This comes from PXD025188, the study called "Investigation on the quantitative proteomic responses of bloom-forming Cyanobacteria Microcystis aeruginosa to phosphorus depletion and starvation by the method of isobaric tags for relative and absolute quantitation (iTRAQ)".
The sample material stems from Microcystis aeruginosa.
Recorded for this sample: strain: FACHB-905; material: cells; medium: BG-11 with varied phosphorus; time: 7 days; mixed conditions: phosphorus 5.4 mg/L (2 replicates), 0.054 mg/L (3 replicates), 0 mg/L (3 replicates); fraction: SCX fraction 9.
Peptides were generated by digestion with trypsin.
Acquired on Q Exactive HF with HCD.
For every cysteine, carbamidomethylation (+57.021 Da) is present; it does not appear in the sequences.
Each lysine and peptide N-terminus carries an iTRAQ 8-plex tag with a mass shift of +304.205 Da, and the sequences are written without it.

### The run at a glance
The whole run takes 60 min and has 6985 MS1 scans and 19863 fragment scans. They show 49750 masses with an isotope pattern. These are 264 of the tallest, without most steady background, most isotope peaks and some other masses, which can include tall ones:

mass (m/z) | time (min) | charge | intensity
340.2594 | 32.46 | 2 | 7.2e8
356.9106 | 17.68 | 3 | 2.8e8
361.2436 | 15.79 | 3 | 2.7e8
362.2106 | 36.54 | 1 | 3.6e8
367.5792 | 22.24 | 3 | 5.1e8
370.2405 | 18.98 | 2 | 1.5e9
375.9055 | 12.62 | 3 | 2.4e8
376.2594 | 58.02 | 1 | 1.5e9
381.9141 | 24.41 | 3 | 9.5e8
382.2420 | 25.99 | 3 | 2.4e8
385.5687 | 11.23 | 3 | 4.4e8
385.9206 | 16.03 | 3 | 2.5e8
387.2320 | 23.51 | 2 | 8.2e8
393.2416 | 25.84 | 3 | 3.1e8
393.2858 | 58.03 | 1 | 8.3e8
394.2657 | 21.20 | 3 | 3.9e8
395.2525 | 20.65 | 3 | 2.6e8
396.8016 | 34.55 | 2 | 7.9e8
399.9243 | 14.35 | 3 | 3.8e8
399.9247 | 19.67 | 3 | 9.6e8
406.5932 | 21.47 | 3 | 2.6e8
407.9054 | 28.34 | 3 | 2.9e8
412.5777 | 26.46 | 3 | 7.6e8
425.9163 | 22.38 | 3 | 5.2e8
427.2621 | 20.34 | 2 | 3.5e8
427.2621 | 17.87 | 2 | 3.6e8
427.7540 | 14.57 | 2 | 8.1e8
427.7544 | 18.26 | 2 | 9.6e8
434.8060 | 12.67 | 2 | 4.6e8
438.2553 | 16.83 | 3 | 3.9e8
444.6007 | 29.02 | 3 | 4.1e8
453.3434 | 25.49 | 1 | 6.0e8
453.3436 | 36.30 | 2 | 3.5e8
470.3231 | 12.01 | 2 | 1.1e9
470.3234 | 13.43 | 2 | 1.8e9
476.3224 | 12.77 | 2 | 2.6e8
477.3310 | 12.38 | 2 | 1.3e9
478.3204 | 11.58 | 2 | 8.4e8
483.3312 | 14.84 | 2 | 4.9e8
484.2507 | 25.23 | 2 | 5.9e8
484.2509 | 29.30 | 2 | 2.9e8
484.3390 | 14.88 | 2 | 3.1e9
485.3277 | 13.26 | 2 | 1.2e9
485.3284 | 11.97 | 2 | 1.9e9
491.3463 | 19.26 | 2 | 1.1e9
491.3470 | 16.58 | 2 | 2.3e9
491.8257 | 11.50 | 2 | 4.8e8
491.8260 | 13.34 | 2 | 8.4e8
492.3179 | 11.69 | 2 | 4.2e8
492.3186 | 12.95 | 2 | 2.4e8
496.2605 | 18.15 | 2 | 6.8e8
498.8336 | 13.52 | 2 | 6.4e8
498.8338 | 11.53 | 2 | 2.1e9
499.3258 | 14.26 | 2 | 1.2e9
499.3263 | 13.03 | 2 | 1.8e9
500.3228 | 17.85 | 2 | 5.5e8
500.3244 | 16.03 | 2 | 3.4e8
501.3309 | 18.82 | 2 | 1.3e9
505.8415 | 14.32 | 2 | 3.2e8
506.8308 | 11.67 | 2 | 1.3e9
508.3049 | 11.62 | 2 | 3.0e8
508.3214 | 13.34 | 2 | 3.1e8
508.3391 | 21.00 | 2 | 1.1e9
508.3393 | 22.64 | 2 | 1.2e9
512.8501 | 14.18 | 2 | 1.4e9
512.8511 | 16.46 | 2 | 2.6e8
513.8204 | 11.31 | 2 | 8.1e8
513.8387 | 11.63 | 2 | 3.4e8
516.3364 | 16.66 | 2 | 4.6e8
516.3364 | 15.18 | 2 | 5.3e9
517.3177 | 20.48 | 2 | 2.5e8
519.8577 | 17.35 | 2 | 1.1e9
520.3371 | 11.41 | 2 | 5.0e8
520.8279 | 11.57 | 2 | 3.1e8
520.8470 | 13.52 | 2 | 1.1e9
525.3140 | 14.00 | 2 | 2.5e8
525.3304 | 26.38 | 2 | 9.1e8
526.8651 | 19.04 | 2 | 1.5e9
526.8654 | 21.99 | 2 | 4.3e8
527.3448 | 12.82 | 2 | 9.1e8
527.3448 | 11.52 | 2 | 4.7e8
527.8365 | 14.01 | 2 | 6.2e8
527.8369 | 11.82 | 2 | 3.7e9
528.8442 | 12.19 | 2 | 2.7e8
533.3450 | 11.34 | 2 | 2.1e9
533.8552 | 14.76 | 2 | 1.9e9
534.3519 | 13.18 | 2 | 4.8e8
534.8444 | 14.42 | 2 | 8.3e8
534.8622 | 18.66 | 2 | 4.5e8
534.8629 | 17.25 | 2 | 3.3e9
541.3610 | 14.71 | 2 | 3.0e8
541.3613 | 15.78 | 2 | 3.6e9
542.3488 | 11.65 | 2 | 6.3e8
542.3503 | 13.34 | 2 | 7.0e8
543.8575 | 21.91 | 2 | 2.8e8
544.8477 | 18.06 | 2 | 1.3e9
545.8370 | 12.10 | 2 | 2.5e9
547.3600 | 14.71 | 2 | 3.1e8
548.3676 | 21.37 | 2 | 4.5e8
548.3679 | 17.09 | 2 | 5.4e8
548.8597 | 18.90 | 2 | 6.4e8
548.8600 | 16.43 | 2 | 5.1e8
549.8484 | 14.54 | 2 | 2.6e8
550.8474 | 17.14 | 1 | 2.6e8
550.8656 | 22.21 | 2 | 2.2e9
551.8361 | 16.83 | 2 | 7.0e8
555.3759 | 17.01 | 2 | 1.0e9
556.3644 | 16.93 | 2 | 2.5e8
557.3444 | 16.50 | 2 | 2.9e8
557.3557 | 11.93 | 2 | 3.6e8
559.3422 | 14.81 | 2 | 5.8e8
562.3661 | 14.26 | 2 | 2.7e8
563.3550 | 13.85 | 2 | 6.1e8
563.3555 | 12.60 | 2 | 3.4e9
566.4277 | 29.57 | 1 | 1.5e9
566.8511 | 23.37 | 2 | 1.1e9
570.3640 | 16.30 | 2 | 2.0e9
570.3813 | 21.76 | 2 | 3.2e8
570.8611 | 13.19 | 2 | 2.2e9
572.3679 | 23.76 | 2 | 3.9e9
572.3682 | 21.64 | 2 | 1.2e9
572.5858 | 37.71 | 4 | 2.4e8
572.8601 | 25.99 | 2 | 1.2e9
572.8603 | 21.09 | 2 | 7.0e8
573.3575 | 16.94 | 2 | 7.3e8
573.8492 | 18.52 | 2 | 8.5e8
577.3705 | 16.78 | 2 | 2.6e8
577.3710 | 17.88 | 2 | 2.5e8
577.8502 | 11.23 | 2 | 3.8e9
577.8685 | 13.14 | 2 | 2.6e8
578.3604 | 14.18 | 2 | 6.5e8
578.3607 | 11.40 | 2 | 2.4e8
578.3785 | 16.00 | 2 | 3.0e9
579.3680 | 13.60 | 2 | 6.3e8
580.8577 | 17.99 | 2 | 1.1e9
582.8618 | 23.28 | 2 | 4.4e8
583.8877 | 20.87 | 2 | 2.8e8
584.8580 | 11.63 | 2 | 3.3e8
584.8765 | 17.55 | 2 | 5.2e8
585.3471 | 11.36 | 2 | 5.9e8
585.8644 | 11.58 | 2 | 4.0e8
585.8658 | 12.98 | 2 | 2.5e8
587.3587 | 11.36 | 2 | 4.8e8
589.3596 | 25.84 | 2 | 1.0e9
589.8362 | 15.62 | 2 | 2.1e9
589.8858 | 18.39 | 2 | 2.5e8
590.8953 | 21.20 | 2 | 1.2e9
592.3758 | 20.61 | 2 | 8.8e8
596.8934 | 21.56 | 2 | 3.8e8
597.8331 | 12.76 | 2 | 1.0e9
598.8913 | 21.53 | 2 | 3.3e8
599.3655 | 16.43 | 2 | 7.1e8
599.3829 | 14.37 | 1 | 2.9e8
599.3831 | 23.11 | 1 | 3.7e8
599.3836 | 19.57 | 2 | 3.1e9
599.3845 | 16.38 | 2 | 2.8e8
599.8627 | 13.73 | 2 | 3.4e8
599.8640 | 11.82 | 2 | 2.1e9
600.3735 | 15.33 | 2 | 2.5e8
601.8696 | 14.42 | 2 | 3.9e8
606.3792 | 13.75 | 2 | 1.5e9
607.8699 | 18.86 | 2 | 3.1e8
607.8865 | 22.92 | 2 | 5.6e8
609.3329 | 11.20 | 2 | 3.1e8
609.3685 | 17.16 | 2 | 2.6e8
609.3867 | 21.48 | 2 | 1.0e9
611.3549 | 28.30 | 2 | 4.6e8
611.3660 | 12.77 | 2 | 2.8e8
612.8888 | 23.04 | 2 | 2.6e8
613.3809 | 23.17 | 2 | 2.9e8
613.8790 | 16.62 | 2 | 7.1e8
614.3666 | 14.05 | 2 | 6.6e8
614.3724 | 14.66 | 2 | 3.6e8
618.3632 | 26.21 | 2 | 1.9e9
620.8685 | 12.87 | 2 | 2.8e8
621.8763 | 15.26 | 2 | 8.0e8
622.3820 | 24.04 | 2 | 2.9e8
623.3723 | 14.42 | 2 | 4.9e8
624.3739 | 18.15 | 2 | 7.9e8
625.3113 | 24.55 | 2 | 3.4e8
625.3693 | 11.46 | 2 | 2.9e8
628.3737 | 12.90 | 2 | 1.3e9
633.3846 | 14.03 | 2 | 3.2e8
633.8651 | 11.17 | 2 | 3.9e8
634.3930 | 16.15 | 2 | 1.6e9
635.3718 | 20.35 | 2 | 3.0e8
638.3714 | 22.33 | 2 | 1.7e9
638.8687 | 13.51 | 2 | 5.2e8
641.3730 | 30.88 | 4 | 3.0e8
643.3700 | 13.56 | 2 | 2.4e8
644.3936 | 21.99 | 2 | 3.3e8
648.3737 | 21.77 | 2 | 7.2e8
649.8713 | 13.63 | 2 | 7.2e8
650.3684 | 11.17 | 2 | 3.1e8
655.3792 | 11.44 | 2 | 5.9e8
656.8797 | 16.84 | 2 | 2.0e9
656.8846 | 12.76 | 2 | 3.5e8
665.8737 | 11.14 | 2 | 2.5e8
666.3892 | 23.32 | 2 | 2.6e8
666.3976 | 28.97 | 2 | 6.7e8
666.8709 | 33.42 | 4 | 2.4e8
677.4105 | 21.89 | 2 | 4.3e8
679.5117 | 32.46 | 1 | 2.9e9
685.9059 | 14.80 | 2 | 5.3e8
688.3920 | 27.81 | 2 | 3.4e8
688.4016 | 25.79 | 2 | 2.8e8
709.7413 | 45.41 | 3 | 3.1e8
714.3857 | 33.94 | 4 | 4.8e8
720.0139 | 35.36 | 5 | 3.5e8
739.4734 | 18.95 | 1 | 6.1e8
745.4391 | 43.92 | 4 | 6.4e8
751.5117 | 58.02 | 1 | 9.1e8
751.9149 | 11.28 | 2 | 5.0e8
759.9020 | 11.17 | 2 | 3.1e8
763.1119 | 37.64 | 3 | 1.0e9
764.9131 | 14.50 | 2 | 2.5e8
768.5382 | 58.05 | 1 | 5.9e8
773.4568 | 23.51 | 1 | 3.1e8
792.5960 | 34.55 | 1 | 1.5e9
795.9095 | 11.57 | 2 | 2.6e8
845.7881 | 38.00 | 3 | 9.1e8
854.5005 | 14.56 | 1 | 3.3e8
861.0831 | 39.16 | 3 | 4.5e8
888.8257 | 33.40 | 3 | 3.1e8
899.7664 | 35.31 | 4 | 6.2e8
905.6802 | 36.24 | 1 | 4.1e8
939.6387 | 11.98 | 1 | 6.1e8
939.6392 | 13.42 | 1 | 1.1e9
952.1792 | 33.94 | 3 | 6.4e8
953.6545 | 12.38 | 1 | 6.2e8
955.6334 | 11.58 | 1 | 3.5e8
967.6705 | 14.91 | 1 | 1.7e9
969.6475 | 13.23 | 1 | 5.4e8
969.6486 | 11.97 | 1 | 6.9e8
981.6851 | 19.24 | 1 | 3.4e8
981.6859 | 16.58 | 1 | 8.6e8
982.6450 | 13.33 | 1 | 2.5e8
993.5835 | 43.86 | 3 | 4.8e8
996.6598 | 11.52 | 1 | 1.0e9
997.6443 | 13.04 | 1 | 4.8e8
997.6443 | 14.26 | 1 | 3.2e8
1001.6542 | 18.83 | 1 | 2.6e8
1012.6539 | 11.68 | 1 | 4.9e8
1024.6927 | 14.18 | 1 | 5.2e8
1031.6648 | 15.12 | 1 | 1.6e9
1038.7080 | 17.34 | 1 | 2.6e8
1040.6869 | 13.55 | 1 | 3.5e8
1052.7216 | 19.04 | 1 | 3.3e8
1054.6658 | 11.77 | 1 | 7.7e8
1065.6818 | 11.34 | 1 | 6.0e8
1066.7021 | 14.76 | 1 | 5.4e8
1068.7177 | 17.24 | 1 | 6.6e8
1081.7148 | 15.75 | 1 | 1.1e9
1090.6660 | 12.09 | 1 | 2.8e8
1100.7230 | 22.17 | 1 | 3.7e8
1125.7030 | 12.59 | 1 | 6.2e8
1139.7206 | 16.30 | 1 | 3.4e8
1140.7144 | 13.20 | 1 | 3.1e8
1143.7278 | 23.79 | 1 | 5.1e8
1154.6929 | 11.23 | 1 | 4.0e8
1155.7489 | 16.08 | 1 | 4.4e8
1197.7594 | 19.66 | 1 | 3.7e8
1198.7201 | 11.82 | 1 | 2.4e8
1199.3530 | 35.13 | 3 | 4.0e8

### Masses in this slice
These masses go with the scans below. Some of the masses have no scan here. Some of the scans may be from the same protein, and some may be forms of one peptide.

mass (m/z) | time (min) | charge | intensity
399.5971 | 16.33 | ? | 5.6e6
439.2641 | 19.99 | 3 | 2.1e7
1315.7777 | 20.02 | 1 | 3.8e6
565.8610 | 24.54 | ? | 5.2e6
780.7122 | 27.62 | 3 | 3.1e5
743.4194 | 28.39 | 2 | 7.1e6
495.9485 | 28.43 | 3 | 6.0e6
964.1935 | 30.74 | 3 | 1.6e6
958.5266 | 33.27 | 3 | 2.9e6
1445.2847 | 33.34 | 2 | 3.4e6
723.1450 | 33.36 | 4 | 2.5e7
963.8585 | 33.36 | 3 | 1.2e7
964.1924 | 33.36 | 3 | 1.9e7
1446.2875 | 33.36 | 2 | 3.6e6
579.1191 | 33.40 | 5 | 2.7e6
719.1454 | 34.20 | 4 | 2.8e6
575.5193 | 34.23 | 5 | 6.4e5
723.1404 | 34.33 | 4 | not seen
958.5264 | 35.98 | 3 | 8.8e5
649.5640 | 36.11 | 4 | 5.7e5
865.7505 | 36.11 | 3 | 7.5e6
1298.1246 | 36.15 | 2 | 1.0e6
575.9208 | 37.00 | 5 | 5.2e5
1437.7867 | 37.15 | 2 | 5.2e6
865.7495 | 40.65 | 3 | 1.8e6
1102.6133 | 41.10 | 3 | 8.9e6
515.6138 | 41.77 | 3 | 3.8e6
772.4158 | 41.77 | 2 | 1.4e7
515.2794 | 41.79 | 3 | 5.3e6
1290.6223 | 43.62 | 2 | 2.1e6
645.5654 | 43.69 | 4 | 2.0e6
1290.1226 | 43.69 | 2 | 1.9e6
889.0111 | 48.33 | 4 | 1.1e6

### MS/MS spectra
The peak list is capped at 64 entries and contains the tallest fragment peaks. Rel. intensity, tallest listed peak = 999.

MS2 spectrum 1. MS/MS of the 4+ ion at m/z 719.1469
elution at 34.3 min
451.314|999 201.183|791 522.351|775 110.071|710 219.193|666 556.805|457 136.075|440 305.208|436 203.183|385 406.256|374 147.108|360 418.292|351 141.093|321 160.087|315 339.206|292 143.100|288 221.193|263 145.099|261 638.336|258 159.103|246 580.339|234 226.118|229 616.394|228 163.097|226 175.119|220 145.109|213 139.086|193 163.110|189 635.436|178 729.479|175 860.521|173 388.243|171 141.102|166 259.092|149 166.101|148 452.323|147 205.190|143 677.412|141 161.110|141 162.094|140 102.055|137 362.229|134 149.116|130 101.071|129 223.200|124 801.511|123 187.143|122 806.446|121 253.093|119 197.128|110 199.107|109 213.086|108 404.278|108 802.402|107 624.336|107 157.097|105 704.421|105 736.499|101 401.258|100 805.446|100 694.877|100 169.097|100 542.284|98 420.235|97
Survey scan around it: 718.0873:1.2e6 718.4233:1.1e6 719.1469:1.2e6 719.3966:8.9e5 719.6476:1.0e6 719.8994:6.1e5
Shortlist: {"TPIIMHDYLTGGFTANTTLAK": 0.99}
Source protein: Ribulose bisphosphate carboxylase large chain (cbbL, B0JVL8)
Assigned peaks:
110.07  immonium H
136.08  immonium Y
406.26  b1
451.31  y1
522.35  y2
556.81  b7 2+
616.39  b3
635.44  y3
638.34  b8 2+
694.88  b9 2+
729.48  b4
860.52  b5

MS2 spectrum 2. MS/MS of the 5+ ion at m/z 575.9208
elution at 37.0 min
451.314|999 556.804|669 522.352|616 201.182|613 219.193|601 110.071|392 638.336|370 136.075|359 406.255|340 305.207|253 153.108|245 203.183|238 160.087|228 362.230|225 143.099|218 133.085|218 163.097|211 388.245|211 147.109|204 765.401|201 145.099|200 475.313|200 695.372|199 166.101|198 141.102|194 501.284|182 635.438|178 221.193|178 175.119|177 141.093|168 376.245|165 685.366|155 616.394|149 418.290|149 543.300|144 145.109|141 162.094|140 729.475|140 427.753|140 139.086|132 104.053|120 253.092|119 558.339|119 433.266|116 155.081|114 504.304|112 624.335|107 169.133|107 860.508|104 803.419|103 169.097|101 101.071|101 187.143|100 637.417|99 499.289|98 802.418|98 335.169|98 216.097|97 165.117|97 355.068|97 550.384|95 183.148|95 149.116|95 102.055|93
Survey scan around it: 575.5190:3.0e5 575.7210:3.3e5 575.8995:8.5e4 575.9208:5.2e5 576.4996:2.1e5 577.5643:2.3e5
Shortlist: {"TPIIMHDYLTGGFTANTTLAK picked at isotope +2": 0.95, "TPIIMHDYLTGGFTAN[+0.9840]TTLAK picked at isotope +1": 0.05}
Source protein: Ribulose bisphosphate carboxylase large chain (cbbL, B0JVL8)
Assigned peaks, taking the likeliest candidate:
104.05  immonium M
110.07  immonium H
136.08  immonium Y
216.10  internal TGG
406.26  b1
451.31  y1
475.31  a2
499.29  b6 2+
522.35  y2
556.80  b7 2+
616.39  b3
635.44  y3
638.34  b8 2+
729.48  b4
802.42  b12 2+
860.51  b5

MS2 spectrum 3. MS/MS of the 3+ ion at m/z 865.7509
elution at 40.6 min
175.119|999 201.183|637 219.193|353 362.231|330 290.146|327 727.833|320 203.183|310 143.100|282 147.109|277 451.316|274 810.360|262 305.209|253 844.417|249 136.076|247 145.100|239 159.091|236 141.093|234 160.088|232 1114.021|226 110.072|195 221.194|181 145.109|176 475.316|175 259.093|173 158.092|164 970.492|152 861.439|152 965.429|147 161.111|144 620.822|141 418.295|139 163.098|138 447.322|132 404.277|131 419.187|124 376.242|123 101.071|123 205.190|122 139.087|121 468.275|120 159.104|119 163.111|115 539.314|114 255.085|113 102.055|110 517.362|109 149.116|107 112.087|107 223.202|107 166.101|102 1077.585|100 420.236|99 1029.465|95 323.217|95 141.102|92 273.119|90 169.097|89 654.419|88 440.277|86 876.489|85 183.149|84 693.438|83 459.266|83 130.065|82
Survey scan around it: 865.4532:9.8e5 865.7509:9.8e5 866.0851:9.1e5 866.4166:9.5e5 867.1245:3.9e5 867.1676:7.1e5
Shortlist: {"GITM[+15.9949]GFVDLMREDYVEEDR": 0.85}
Source protein: Ribulose bisphosphate carboxylase large chain (cbbL, B0JVL8)
Assigned peaks:
102.06  immonium E
112.09  immonium R-NH3
136.08  immonium Y
158.09  y1-NH3
175.12  y1
273.12  y2-NH3
290.15  y2
305.21  whole tag
362.23  b1
419.19  y3
447.32  a2
475.32  b2
727.83  y11 2+
810.36  y6
844.42  precursor-CH4SO 3+
1077.59  b8-CH4SO

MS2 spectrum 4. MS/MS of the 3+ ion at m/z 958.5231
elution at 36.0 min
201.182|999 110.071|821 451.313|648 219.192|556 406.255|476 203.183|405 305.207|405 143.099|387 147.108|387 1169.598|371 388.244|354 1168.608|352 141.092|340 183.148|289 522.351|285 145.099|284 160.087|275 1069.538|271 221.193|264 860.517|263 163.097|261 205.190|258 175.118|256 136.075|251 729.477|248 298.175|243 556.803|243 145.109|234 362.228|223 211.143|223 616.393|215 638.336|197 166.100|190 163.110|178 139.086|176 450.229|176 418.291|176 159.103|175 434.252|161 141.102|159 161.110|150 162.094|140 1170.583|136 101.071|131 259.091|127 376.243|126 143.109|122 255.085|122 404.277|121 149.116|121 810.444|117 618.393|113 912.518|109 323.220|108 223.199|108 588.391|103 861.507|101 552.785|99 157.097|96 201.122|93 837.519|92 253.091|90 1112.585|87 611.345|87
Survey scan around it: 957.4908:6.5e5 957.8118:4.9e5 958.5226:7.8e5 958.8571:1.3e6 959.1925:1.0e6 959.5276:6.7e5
The same neutral mass as scan 1, at another charge, but 2 min later. Shared peaks include scan 1's b1, b3, b4, b5, b7 2+, b8 2+, y1 and y2.
Shortlist: {"TPIIMHDYLTGGFTANTTLAK": 0.99}
Source protein: Ribulose bisphosphate carboxylase large chain (cbbL, B0JVL8)
Assigned peaks:
110.07  immonium H
136.08  immonium Y
406.26  b1
451.31  y1
522.35  y2
556.80  b7 2+
588.39  a3
616.39  b3
638.34  b8 2+
729.48  b4
837.52  y5
860.52  b5
1069.54  b17 2+
1112.59  b7

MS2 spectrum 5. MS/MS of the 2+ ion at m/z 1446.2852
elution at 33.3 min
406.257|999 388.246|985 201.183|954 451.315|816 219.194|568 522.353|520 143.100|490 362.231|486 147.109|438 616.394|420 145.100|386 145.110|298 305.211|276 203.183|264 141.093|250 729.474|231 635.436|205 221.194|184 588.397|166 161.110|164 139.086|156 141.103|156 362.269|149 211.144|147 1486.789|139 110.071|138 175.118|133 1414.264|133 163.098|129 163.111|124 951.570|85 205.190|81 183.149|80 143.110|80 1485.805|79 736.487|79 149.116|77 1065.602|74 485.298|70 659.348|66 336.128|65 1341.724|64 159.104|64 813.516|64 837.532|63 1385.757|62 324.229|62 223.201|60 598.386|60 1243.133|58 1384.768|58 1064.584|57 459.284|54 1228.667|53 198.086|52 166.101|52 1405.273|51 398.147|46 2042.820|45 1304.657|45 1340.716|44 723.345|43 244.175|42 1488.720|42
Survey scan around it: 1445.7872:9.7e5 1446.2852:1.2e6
Shortlist: {"TPIIM[+15.9949]HDYLTGGFTANTTLAK picked at isotope +2": 0.98}
Source protein: Ribulose bisphosphate carboxylase large chain (cbbL, B0JVL8)
Assigned peaks:
110.07  immonium H
305.21  whole tag
324.23  internal PII
406.26  b1
451.32  y1
485.30  b2-H2O
522.35  y2
588.40  a3
598.39  b3-H2O
616.39  b3
635.44  y3
723.35  internal PIIM[+15.9949]HD
729.47  b4
736.49  y4
837.53  y5
951.57  y6
1384.77  y11
1485.81  y12

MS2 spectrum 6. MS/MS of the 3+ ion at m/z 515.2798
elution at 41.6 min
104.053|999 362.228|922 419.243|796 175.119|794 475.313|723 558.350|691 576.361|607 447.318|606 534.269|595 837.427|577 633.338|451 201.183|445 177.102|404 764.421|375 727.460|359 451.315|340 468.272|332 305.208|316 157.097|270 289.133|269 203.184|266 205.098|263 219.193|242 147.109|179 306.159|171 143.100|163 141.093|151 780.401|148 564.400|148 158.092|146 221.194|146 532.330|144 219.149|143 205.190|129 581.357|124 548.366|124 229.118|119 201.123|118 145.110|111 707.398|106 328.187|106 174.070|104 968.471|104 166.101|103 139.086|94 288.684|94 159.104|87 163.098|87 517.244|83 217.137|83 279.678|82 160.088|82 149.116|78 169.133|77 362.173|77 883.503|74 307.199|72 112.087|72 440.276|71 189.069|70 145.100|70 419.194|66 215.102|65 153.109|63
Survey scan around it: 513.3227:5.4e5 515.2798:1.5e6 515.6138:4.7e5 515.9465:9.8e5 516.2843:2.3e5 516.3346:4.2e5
Relative to scan 3, the neutral mass is about 1051.41 Da lighter. Recurring here: scan 3's b1, b2 and y1.
Shortlist: {"GITMGFVDLMR": 0.99}
Source protein: Ribulose bisphosphate carboxylase large chain (cbbL, B0JVL8)
Assigned peaks:
104.05  immonium M
112.09  immonium R-NH3
158.09  y1-NH3
175.12  y1
177.10  internal GF-CO
189.07  internal MG
201.12  internal DL-CO
205.10  internal GF
215.10  internal VD
229.12  internal DL
289.13  y2-NH3
306.16  y2
328.19  internal VDL
362.17  internal FVD
362.23  b1
419.19  internal GFVD
419.24  y3
447.32  a2
475.31  b2
517.24  y4-NH3
534.27  y4
548.37  a3
558.35  b3-H2O
576.36  b3
633.34  y5
707.40  b4
764.42  b5
780.40  y6
837.43  y7
968.47  y8

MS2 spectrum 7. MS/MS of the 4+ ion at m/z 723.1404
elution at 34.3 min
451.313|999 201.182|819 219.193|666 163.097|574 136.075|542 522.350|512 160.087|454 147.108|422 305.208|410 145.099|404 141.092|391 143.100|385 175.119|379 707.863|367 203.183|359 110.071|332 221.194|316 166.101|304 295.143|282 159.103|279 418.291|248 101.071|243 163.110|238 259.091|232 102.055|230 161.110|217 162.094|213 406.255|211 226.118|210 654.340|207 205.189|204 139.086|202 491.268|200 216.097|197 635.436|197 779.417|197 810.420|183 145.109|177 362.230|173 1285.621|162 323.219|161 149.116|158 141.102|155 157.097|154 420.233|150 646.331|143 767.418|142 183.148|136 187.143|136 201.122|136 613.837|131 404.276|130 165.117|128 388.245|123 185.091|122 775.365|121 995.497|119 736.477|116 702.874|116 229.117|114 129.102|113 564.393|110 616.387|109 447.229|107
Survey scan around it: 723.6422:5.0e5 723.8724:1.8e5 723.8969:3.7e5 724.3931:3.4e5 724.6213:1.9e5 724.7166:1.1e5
Relative to scan 1, this peptide measures about 15.97 Da heavier. The peaks in common include that scan's b1, b3, y1, y2 and y3. Moved by the same mass, divided by the ion's charge: scan 1's b8 2+ to 646.33, b9 2+ to 702.87.
Shortlist: {"TPIIM[+15.9949]HDYLTGGFTANTTLAK": 0.90}
Source protein: Ribulose bisphosphate carboxylase large chain (cbbL, B0JVL8)
Assigned peaks:
110.07  immonium H
136.08  immonium Y
216.10  internal TGG
305.21  whole tag
406.26  b1
451.31  y1
522.35  y2
616.39  b3
635.44  y3
646.33  b8 2+
702.87  b9 2+
736.48  y4
810.42  b12 2+

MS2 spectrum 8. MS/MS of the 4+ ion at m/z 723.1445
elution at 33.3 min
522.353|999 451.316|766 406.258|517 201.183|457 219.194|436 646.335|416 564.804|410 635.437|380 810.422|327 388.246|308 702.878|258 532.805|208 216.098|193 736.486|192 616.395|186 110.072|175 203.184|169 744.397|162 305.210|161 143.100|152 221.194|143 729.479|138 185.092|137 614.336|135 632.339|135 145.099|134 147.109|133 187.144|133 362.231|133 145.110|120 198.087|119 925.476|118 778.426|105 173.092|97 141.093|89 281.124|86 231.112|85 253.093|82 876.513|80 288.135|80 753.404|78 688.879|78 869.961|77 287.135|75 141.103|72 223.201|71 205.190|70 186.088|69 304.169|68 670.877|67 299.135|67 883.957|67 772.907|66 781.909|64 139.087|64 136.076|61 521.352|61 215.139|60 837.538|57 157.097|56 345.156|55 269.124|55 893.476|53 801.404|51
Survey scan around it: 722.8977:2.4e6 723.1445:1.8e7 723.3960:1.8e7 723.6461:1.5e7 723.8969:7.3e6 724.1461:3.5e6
The same precursor as scan 7. Shared peaks include scan 7's b3, b8 2+, b9 2+, b12 2+, y1, y2, y3 and y4.
Shortlist: {"TPIIM[+15.9949]HDYLTGGFTANTTLAK": 0.99}
Source protein: Ribulose bisphosphate carboxylase large chain (cbbL, B0JVL8)
Assigned peaks:
110.07  immonium H
136.08  immonium Y
173.09  internal TA
186.09  internal AN
187.14  internal LT-CO
198.09  internal NT-H2O
215.14  internal LT
216.10  internal NT
253.09  internal HD
269.12  internal TAN-H2O
287.14  internal TAN
305.21  whole tag
406.26  b1
451.32  y1
522.35  y2
564.80  b7 2+
616.40  b3
635.44  y3
646.34  b8 2+
702.88  b9 2+
729.48  b4
736.49  y4
744.40  b10-H2O 2+
753.40  b10 2+
772.91  b11-H2O 2+
781.91  b11 2+
810.42  b12 2+
837.54  y5
876.51  b5
883.96  b13 2+
925.48  b14-H2O 2+

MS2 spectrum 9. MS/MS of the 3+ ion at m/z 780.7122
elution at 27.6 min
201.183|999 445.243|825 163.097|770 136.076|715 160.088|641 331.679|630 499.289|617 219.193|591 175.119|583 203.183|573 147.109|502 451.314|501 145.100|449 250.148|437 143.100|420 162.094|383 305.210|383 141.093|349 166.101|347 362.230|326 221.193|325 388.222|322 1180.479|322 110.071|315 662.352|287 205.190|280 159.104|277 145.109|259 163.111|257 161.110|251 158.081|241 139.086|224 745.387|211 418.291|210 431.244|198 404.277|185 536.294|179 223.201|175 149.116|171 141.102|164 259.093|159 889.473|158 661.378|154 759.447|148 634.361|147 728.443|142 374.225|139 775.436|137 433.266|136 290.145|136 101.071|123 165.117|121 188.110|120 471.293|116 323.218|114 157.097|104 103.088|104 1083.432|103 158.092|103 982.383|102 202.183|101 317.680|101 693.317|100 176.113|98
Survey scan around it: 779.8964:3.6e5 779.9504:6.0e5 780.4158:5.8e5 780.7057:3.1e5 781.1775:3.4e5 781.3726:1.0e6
Shortlist: {"GHYLNVTAPTCEQMMQR": 0.99}
Source protein: Ribulose bisphosphate carboxylase large chain (cbbL, B0JVL8)
Assigned peaks:
101.07  immonium Q
110.07  immonium H
136.08  immonium Y
158.09  y1-NH3
175.12  y1
250.15  b2 2+
305.21  whole tag
331.68  b3 2+
362.23  b1
388.22  b4 2+
445.24  b5 2+
471.29  a2
499.29  b2
536.29  b7-H2O 2+
634.36  a3
662.35  b3
693.32  y5
775.44  b4
889.47  b5
982.38  y7
1083.43  y8
1180.48  y9

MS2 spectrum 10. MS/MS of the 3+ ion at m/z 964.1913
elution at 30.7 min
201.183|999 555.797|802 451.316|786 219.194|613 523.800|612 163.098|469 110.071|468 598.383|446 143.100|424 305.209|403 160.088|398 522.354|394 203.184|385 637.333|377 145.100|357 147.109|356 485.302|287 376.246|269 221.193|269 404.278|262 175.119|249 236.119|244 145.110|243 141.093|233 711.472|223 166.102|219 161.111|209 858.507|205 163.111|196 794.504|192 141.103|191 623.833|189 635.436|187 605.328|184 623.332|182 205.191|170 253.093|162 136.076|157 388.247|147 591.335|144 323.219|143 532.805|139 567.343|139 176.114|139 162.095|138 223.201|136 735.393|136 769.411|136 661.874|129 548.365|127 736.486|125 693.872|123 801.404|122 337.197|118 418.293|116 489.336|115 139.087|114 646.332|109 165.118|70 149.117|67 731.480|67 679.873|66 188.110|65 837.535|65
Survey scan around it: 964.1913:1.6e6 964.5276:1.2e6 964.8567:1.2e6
Shortlist: {"TPIIM[+15.9949]HDYLTGGFTANTTLAK picked at isotope +1": 0.70, "TPIIM[+15.9949]HDYLTGGFTAN[+0.9840]TTLAK": 0.05}
Source protein: Ribulose bisphosphate carboxylase large chain (cbbL, B0JVL8), if the peptide is right
Assigned peaks, taking the likeliest candidate:
110.07  immonium H
136.08  immonium Y
305.21  whole tag
451.32  y1
485.30  b2-H2O
522.35  y2
555.80  b7-H2O 2+
598.38  b3-H2O
635.44  y3
637.33  b8-H2O 2+
646.33  b8 2+
693.87  b9-H2O 2+
711.47  b4-H2O
736.49  y4
837.54  y5
858.51  b5-H2O

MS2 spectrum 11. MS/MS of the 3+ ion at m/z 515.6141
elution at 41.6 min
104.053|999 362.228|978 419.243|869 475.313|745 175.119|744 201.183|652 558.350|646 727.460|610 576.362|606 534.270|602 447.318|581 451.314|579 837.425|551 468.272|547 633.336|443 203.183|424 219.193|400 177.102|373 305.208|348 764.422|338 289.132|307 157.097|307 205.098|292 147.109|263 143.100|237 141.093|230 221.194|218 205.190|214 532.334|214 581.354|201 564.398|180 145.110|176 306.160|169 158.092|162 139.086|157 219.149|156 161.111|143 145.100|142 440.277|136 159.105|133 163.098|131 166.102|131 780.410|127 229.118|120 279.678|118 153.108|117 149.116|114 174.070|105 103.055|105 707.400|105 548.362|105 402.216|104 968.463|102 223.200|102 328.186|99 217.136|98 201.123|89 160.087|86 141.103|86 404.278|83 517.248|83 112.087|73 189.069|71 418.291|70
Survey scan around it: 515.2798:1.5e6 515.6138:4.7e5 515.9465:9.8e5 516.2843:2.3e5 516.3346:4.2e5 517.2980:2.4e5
Shortlist: {"GITMGFVDLMR picked at isotope +1": 0.99}
Source protein: Ribulose bisphosphate carboxylase large chain (cbbL, B0JVL8)
Assigned peaks:
104.05  immonium M
112.09  immonium R-NH3
158.09  y1-NH3
175.12  y1
177.10  internal GF-CO
189.07  internal MG
201.12  internal DL-CO
205.10  internal GF
229.12  internal DL
289.13  y2-NH3
306.16  y2
328.19  internal VDL
362.23  b1
402.22  y3-NH3
419.24  y3
447.32  a2
475.31  b2
517.25  y4-NH3
534.27  y4
548.36  a3
558.35  b3-H2O
576.36  b3
633.34  y5
707.40  b4
764.42  b5
780.41  y6
837.43  y7
968.46  y8

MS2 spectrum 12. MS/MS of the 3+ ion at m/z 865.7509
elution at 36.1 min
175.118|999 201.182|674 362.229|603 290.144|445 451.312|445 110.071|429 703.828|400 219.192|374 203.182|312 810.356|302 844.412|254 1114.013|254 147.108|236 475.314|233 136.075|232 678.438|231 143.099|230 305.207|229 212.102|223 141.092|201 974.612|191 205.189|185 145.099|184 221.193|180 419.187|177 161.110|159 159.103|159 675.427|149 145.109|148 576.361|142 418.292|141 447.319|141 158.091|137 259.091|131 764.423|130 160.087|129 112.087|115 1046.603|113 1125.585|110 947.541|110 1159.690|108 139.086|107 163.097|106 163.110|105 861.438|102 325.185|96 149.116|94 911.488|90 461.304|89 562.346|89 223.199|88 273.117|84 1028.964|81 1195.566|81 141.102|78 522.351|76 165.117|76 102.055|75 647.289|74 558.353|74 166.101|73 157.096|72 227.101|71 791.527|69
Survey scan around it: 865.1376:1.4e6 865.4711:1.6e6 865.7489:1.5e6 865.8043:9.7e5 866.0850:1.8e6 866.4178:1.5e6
The same precursor as scan 3, but 5 min earlier. A modification may sit on another residue here, which would move the fragments between the two sites. Shared peaks include scan 3's b1, b2, y1, y2, y3 and y6.
Shortlist: {"GITMGFVDLM[+15.9949]REDYVEEDR": 0.99}
Source protein: Ribulose bisphosphate carboxylase large chain (cbbL, B0JVL8)
Assigned peaks:
102.06  immonium E
112.09  immonium R-NH3
136.08  immonium Y
158.09  y1-NH3
175.12  y1
273.12  y2-NH3
290.14  y2
362.23  b1
419.19  y3
447.32  a2
475.31  b2
558.35  b3-H2O
576.36  b3
647.29  y5
764.42  b5
810.36  y6
844.41  precursor-CH4SO 3+
911.49  b6
1125.59  b8

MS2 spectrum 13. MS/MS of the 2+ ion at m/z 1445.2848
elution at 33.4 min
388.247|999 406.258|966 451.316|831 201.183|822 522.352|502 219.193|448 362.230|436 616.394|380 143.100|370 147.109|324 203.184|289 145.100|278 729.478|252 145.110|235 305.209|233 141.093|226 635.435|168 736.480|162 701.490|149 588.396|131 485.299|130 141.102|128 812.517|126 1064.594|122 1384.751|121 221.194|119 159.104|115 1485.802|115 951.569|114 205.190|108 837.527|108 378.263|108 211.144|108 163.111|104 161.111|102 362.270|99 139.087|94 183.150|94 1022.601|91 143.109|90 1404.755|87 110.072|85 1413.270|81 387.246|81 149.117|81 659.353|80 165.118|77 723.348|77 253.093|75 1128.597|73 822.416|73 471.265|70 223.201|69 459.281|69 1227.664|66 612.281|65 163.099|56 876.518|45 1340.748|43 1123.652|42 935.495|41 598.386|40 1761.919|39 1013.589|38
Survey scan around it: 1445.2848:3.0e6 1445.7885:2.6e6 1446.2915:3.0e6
The same neutral mass as scan 8, in a different charge state and at about the same time. Recurring here: scan 8's b3, b4, b5, y1, y2, y3, y4 and y5.
Shortlist: {"TPIIM[+15.9949]HDYLTGGFTANTTLAK": 0.99}
Source protein: Ribulose bisphosphate carboxylase large chain (cbbL, B0JVL8)
Assigned peaks:
110.07  immonium H
305.21  whole tag
378.26  a1
406.26  b1
451.32  y1
485.30  b2-H2O
522.35  y2
588.40  a3
598.39  b3-H2O
616.39  b3
635.44  y3
723.35  internal PIIM[+15.9949]HD
729.48  b4
736.48  y4
812.52  b5-CH4SO
837.53  y5
876.52  b5
951.57  y6
1022.60  y7
1064.59  b7-CH4SO
1123.65  y8
1128.60  b7
1227.66  b8-CH4SO
1340.75  b9-CH4SO
1384.75  y11
1404.76  b9
1413.27  precursor-CH4SO 2+
1485.80  y12

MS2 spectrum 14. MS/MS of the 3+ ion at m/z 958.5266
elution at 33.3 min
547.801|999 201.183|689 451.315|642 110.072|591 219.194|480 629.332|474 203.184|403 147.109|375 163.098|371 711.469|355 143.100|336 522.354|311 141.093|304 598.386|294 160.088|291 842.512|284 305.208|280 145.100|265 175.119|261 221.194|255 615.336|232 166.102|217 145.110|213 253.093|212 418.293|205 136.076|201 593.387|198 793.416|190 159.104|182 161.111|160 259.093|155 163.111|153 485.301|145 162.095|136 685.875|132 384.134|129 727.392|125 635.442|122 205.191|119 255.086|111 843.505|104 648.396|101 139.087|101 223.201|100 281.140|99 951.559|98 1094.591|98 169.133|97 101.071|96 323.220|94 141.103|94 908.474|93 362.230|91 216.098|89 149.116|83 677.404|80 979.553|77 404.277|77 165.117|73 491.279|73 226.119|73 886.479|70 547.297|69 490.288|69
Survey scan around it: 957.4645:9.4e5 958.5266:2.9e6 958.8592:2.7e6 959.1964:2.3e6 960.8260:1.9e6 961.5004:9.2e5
The same neutral mass as scan 1, at another charge. The peaks in common include that scan's y1, y2 and y3.
Shortlist: {"TPIIMHDYLTGGFTANTTLAK": 0.60}
Source protein: Ribulose bisphosphate carboxylase large chain (cbbL, B0JVL8), if the peptide is right
Assigned peaks:
110.07  immonium H
136.08  immonium Y
216.10  internal TGG
384.13  internal MHD
451.32  y1
485.30  b2-H2O
490.29  b6-H2O 2+
522.35  y2
547.80  b7-H2O 2+
598.39  b3-H2O
629.33  b8-H2O 2+
635.44  y3
685.88  b9-H2O 2+
711.47  b4-H2O
793.42  b12-H2O 2+
842.51  b5-H2O
951.56  y6
979.55  b6-H2O
1094.59  b7-H2O

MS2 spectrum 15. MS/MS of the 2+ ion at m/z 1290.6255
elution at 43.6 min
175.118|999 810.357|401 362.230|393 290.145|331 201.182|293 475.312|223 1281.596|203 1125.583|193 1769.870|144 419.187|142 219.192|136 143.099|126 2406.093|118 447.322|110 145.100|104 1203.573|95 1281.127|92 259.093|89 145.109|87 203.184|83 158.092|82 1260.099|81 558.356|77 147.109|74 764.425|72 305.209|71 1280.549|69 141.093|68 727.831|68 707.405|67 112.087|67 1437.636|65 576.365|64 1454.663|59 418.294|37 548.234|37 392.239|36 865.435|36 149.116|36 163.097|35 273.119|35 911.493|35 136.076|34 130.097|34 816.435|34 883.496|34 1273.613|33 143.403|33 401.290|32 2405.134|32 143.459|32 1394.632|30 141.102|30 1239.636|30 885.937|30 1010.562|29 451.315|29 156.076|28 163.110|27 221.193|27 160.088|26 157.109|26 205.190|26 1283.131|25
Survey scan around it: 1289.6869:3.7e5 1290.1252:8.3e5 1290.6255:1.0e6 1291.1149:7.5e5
Shortlist: {"GITMGFVDLMREDYVEEDR picked at isotope +1": 0.99}
Source protein: Ribulose bisphosphate carboxylase large chain (cbbL, B0JVL8)
Assigned peaks:
112.09  immonium R-NH3
136.08  immonium Y
157.11  y1-H2O
158.09  y1-NH3
175.12  y1
259.09  internal EE
273.12  y2-NH3
290.15  y2
362.23  b1
419.19  y3
447.32  a2
475.31  b2
548.23  y4
558.36  b3-H2O
576.37  b3
707.41  b4
727.83  y11 2+
764.43  b5
810.36  y6
883.50  a6
911.49  b6
1010.56  b7
1125.58  b8
1281.13  precursor-H2O 2+
1281.60  precursor-NH3 2+
1437.64  y11-NH3
1454.66  y11
1769.87  b13
2405.13  b18

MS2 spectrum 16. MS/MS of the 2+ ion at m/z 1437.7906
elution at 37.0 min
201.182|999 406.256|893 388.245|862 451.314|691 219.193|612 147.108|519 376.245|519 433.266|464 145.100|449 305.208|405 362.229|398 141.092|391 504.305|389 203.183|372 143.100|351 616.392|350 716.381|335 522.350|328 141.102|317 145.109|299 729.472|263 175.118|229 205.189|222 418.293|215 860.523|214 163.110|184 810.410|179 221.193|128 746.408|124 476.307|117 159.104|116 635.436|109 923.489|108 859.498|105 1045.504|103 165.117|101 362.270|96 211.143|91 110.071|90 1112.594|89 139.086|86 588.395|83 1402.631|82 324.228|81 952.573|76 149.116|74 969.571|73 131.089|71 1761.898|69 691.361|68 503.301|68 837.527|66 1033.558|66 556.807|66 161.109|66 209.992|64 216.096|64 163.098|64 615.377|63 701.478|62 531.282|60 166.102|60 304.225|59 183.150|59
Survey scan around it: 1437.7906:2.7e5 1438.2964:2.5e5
Shortlist: {"TPIIMHDYLTGGFTANTTLAK picked at isotope +1": 0.90}
Source protein: Ribulose bisphosphate carboxylase large chain (cbbL, B0JVL8)
Assigned peaks:
110.07  immonium H
216.10  internal TGG
305.21  whole tag
324.23  internal PII
406.26  b1
451.31  y1
503.30  b2
504.31  b2 13C
522.35  y2
588.40  a3
616.39  b3
635.44  y3
701.48  a4
729.47  b4
837.53  y5
860.52  b5
1112.59  b7

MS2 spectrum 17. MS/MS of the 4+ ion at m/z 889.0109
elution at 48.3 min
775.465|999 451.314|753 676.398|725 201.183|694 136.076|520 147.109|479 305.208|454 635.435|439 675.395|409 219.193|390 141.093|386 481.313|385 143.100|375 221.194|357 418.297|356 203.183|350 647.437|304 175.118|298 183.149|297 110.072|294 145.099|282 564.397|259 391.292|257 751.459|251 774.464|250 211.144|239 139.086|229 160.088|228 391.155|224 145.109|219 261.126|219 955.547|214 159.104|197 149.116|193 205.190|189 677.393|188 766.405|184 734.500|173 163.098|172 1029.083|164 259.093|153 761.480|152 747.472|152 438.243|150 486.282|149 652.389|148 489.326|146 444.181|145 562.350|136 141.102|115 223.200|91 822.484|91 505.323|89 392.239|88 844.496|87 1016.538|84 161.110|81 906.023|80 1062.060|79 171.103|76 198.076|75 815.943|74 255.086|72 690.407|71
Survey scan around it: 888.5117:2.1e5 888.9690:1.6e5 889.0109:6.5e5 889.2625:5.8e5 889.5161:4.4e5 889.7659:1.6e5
Shortlist: {"SLFVAVDNIDKVFPLSGGGEYVALK picked at isotope +2": 0.90}
Source protein: Bicarbonate transport system ATP-binding protein (MAE_20010, B0JXJ6)
Assigned peaks:
136.08  immonium Y
305.21  whole tag
392.24  b1
451.31  y1
505.32  b2
564.40  y2
635.44  y3
652.39  b3
734.50  y4
751.46  b4
822.48  b5
906.02  b11 2+
955.55  b12 2+
1029.08  b13 2+

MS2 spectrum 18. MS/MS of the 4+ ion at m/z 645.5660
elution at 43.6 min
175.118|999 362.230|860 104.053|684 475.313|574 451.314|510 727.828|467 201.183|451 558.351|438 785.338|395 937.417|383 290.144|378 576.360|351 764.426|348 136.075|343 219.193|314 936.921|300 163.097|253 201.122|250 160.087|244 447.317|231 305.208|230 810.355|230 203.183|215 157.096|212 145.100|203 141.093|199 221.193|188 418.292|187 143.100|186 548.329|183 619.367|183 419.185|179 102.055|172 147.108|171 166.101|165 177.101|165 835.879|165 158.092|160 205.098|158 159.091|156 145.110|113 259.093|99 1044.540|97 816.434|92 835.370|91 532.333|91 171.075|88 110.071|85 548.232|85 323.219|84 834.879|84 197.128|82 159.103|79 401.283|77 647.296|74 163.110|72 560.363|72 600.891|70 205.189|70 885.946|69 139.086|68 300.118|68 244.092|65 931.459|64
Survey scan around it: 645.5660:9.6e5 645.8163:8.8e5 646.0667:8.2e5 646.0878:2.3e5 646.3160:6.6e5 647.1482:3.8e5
Relative to scan 3, this peptide measures about 16.00 Da lighter. Shared peaks include that scan's b1, b2, y1, y2, y3, y6 and y11 2+.
Shortlist: {"GITMGFVDLMREDYVEEDR": 0.99}
Source protein: Ribulose bisphosphate carboxylase large chain (cbbL, B0JVL8)
Assigned peaks:
102.06  immonium E
104.05  immonium M
136.08  immonium Y
158.09  y1-NH3
175.12  y1
177.10  internal GF-CO
205.10  internal GF
259.09  internal EE
290.14  y2
305.21  whole tag
362.23  b1
419.19  y3
447.32  a2
475.31  b2
548.23  y4
558.35  b3-H2O
576.36  b3
647.30  y5
727.83  y11 2+
764.43  b5
785.34  y12 2+
810.36  y6
834.88  y13 2+
936.92  y15 2+
937.42  y15 2+ 13C

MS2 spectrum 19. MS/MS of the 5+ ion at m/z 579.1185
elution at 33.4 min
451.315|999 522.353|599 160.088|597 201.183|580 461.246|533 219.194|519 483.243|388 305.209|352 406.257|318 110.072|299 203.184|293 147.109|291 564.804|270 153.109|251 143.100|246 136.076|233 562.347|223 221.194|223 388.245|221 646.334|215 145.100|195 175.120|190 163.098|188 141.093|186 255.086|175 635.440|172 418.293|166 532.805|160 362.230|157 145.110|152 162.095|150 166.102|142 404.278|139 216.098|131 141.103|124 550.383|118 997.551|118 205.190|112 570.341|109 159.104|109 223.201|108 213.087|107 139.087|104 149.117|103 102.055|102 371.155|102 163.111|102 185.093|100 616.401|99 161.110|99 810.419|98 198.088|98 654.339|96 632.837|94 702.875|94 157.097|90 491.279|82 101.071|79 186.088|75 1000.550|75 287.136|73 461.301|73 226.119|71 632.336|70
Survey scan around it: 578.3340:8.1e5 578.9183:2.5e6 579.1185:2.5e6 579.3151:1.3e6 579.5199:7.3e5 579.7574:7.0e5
Shortlist: {"TPIIM[+15.9949]HDYLTGGFTANTTLAK picked at isotope +2": 0.80, "TPIIM[+15.9949]HDYLTGGFTAN[+0.9840]TTLAK picked at isotope +1": 0.10}
Source protein: Ribulose bisphosphate carboxylase large chain (cbbL, B0JVL8)
Assigned peaks, taking the likeliest candidate:
110.07  immonium H
136.08  immonium Y
198.09  internal TGG-H2O
216.10  internal TGG
287.14  internal TAN
305.21  whole tag
406.26  b1
451.32  y1
522.35  y2
564.80  b7 2+
616.40  b3
635.44  y3
646.33  b8 2+
702.88  b9 2+
810.42  b12 2+

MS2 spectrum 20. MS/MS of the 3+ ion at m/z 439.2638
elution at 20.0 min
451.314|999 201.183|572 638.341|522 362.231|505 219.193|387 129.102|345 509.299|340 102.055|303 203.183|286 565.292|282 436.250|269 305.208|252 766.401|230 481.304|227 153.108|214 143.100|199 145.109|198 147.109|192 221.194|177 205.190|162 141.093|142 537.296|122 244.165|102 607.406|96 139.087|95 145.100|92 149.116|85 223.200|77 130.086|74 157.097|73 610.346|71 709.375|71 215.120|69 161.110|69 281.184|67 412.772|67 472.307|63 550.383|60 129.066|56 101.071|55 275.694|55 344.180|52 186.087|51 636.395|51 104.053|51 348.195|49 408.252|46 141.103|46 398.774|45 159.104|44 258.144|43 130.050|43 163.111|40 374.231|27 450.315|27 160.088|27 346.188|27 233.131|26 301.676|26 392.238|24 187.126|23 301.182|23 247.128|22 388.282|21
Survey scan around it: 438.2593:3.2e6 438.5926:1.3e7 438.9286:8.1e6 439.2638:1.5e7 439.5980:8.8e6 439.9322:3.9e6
Shortlist: {"GFQ[+0.9840]AGVK": 0.99}
Source protein: Ribulose bisphosphate carboxylase large chain (cbbL, B0JVL8)
Assigned peaks:
275.69  y2 2+
305.21  whole tag
362.23  b1
451.31  y1
481.30  a2
509.30  b2
550.38  y2
607.41  y3
610.35  a3
638.34  b3
709.38  b4
766.40  b5

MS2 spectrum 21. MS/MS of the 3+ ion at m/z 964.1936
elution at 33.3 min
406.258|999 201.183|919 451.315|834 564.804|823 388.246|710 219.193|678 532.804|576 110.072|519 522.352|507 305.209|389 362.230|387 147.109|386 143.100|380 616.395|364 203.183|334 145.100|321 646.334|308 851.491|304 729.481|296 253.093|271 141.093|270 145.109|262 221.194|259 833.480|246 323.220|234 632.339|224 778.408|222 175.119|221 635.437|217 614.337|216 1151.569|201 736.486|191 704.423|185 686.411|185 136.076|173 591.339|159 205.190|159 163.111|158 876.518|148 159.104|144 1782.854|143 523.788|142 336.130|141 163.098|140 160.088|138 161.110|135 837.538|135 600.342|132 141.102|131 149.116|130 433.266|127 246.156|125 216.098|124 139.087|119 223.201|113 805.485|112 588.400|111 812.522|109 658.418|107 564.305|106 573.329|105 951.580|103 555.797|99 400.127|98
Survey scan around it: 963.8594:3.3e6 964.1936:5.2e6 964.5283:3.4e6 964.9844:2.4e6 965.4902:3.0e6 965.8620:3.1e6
Shortlist: {"TPIIM[+15.9949]HDYLTGGFTANTTLAK picked at isotope +1": 0.98}
Source protein: Ribulose bisphosphate carboxylase large chain (cbbL, B0JVL8)
Assigned peaks:
110.07  immonium H
136.08  immonium Y
216.10  internal TGG
400.13  internal M[+15.9949]HD
406.26  b1
451.32  y1
522.35  y2
555.80  b7-H2O 2+
564.80  b7 2+
588.40  a3
616.40  b3
635.44  y3
646.33  b8 2+
729.48  b4
736.49  y4
837.54  y5
876.52  b5
951.58  y6

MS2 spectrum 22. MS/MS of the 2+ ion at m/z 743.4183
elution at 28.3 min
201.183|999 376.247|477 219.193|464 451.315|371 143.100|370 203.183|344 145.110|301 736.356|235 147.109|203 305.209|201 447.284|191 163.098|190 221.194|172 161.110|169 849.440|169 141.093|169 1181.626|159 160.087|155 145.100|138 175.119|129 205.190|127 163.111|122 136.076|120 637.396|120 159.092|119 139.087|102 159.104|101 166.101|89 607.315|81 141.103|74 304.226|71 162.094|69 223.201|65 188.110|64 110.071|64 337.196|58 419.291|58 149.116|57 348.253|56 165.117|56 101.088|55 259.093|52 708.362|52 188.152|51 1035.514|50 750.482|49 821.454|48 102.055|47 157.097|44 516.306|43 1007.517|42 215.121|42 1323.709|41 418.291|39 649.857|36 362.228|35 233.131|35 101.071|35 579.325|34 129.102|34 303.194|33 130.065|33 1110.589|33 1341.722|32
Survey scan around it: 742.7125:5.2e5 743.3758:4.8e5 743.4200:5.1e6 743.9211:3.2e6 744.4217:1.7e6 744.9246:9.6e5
Shortlist: {"AACELWK": 0.99}
Source protein: Ribulose bisphosphate carboxylase large chain (cbbL, B0JVL8)
Assigned peaks:
102.06  immonium E
159.09  immonium W
305.21  whole tag
348.25  a1
376.25  b1
419.29  a2
447.28  b2
451.32  y1
579.33  a3
607.32  b3
637.40  y2
708.36  a4
736.36  b4
750.48  y3
849.44  b5
1007.52  a6
1035.51  b6
1110.59  y6

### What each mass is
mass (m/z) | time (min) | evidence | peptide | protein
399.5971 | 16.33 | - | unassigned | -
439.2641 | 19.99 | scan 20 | GFQ[+0.9840]AGVK | cbbL
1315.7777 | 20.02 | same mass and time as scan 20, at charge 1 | GFQ[+0.9840]AGVK | cbbL
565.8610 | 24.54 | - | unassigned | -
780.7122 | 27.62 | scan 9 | GHYLNVTAPTCEQMMQR | cbbL
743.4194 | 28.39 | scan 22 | AACELWK | cbbL
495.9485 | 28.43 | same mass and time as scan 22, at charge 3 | AACELWK | cbbL
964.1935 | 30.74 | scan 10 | TPIIM[+15.9949]HDYLTGGFTANTTLAK picked at isotope +1 (uncertain) | cbbL, if the peptide is right
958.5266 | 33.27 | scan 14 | TPIIMHDYLTGGFTANTTLAK (uncertain) | cbbL, if the peptide is right
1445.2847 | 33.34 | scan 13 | TPIIM[+15.9949]HDYLTGGFTANTTLAK | cbbL
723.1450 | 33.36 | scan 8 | TPIIM[+15.9949]HDYLTGGFTANTTLAK | cbbL
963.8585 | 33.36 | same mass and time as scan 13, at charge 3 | TPIIM[+15.9949]HDYLTGGFTANTTLAK | cbbL
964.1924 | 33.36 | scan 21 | TPIIM[+15.9949]HDYLTGGFTANTTLAK picked at isotope +1 | cbbL
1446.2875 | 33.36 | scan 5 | TPIIM[+15.9949]HDYLTGGFTANTTLAK picked at isotope +2 | cbbL
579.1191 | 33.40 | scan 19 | TPIIM[+15.9949]HDYLTGGFTANTTLAK picked at isotope +2 (uncertain) | cbbL
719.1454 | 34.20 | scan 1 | TPIIMHDYLTGGFTANTTLAK | cbbL
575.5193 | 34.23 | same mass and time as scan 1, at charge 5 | TPIIMHDYLTGGFTANTTLAK | cbbL
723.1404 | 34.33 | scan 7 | TPIIM[+15.9949]HDYLTGGFTANTTLAK | cbbL
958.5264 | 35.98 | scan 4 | TPIIMHDYLTGGFTANTTLAK | cbbL
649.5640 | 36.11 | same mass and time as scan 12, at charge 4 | GITMGFVDLM[+15.9949]REDYVEEDR | cbbL
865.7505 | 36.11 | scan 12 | GITMGFVDLM[+15.9949]REDYVEEDR | cbbL
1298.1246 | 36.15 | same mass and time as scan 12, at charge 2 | GITMGFVDLM[+15.9949]REDYVEEDR | cbbL
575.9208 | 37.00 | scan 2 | TPIIMHDYLTGGFTANTTLAK picked at isotope +2 | cbbL
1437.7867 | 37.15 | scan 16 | TPIIMHDYLTGGFTANTTLAK picked at isotope +1 | cbbL
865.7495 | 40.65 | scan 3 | GITM[+15.9949]GFVDLMREDYVEEDR | cbbL
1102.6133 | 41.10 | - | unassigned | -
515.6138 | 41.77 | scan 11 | GITMGFVDLMR picked at isotope +1 | cbbL
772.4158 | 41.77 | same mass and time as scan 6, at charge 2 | GITMGFVDLMR | cbbL
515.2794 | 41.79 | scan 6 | GITMGFVDLMR | cbbL
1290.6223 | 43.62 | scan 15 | GITMGFVDLMREDYVEEDR picked at isotope +1 | cbbL
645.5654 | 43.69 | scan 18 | GITMGFVDLMREDYVEEDR | cbbL
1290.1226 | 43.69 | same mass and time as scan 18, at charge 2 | GITMGFVDLMREDYVEEDR | cbbL
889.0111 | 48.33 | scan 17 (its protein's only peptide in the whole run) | SLFVAVDNIDKVFPLSGGGEYVALK picked at isotope +2 | Bicarbonate transport system ATP-binding protein (B0JXJ6) (rests on one peptide)

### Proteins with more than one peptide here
- Scans 1, 2, 3, 4, 5, 6, 7, 8, 9, 11, 12, 13, 15, 16, 18, 19, 20, 21 and 22: 6 peptides of Ribulose bisphosphate carboxylase large chain (cbbL, B0JVL8). These scans cover residues 8-14, 233-249, 258-278, 336-354 and 453-459 of its 471 residues. Scans 10 and 14 may belong here too.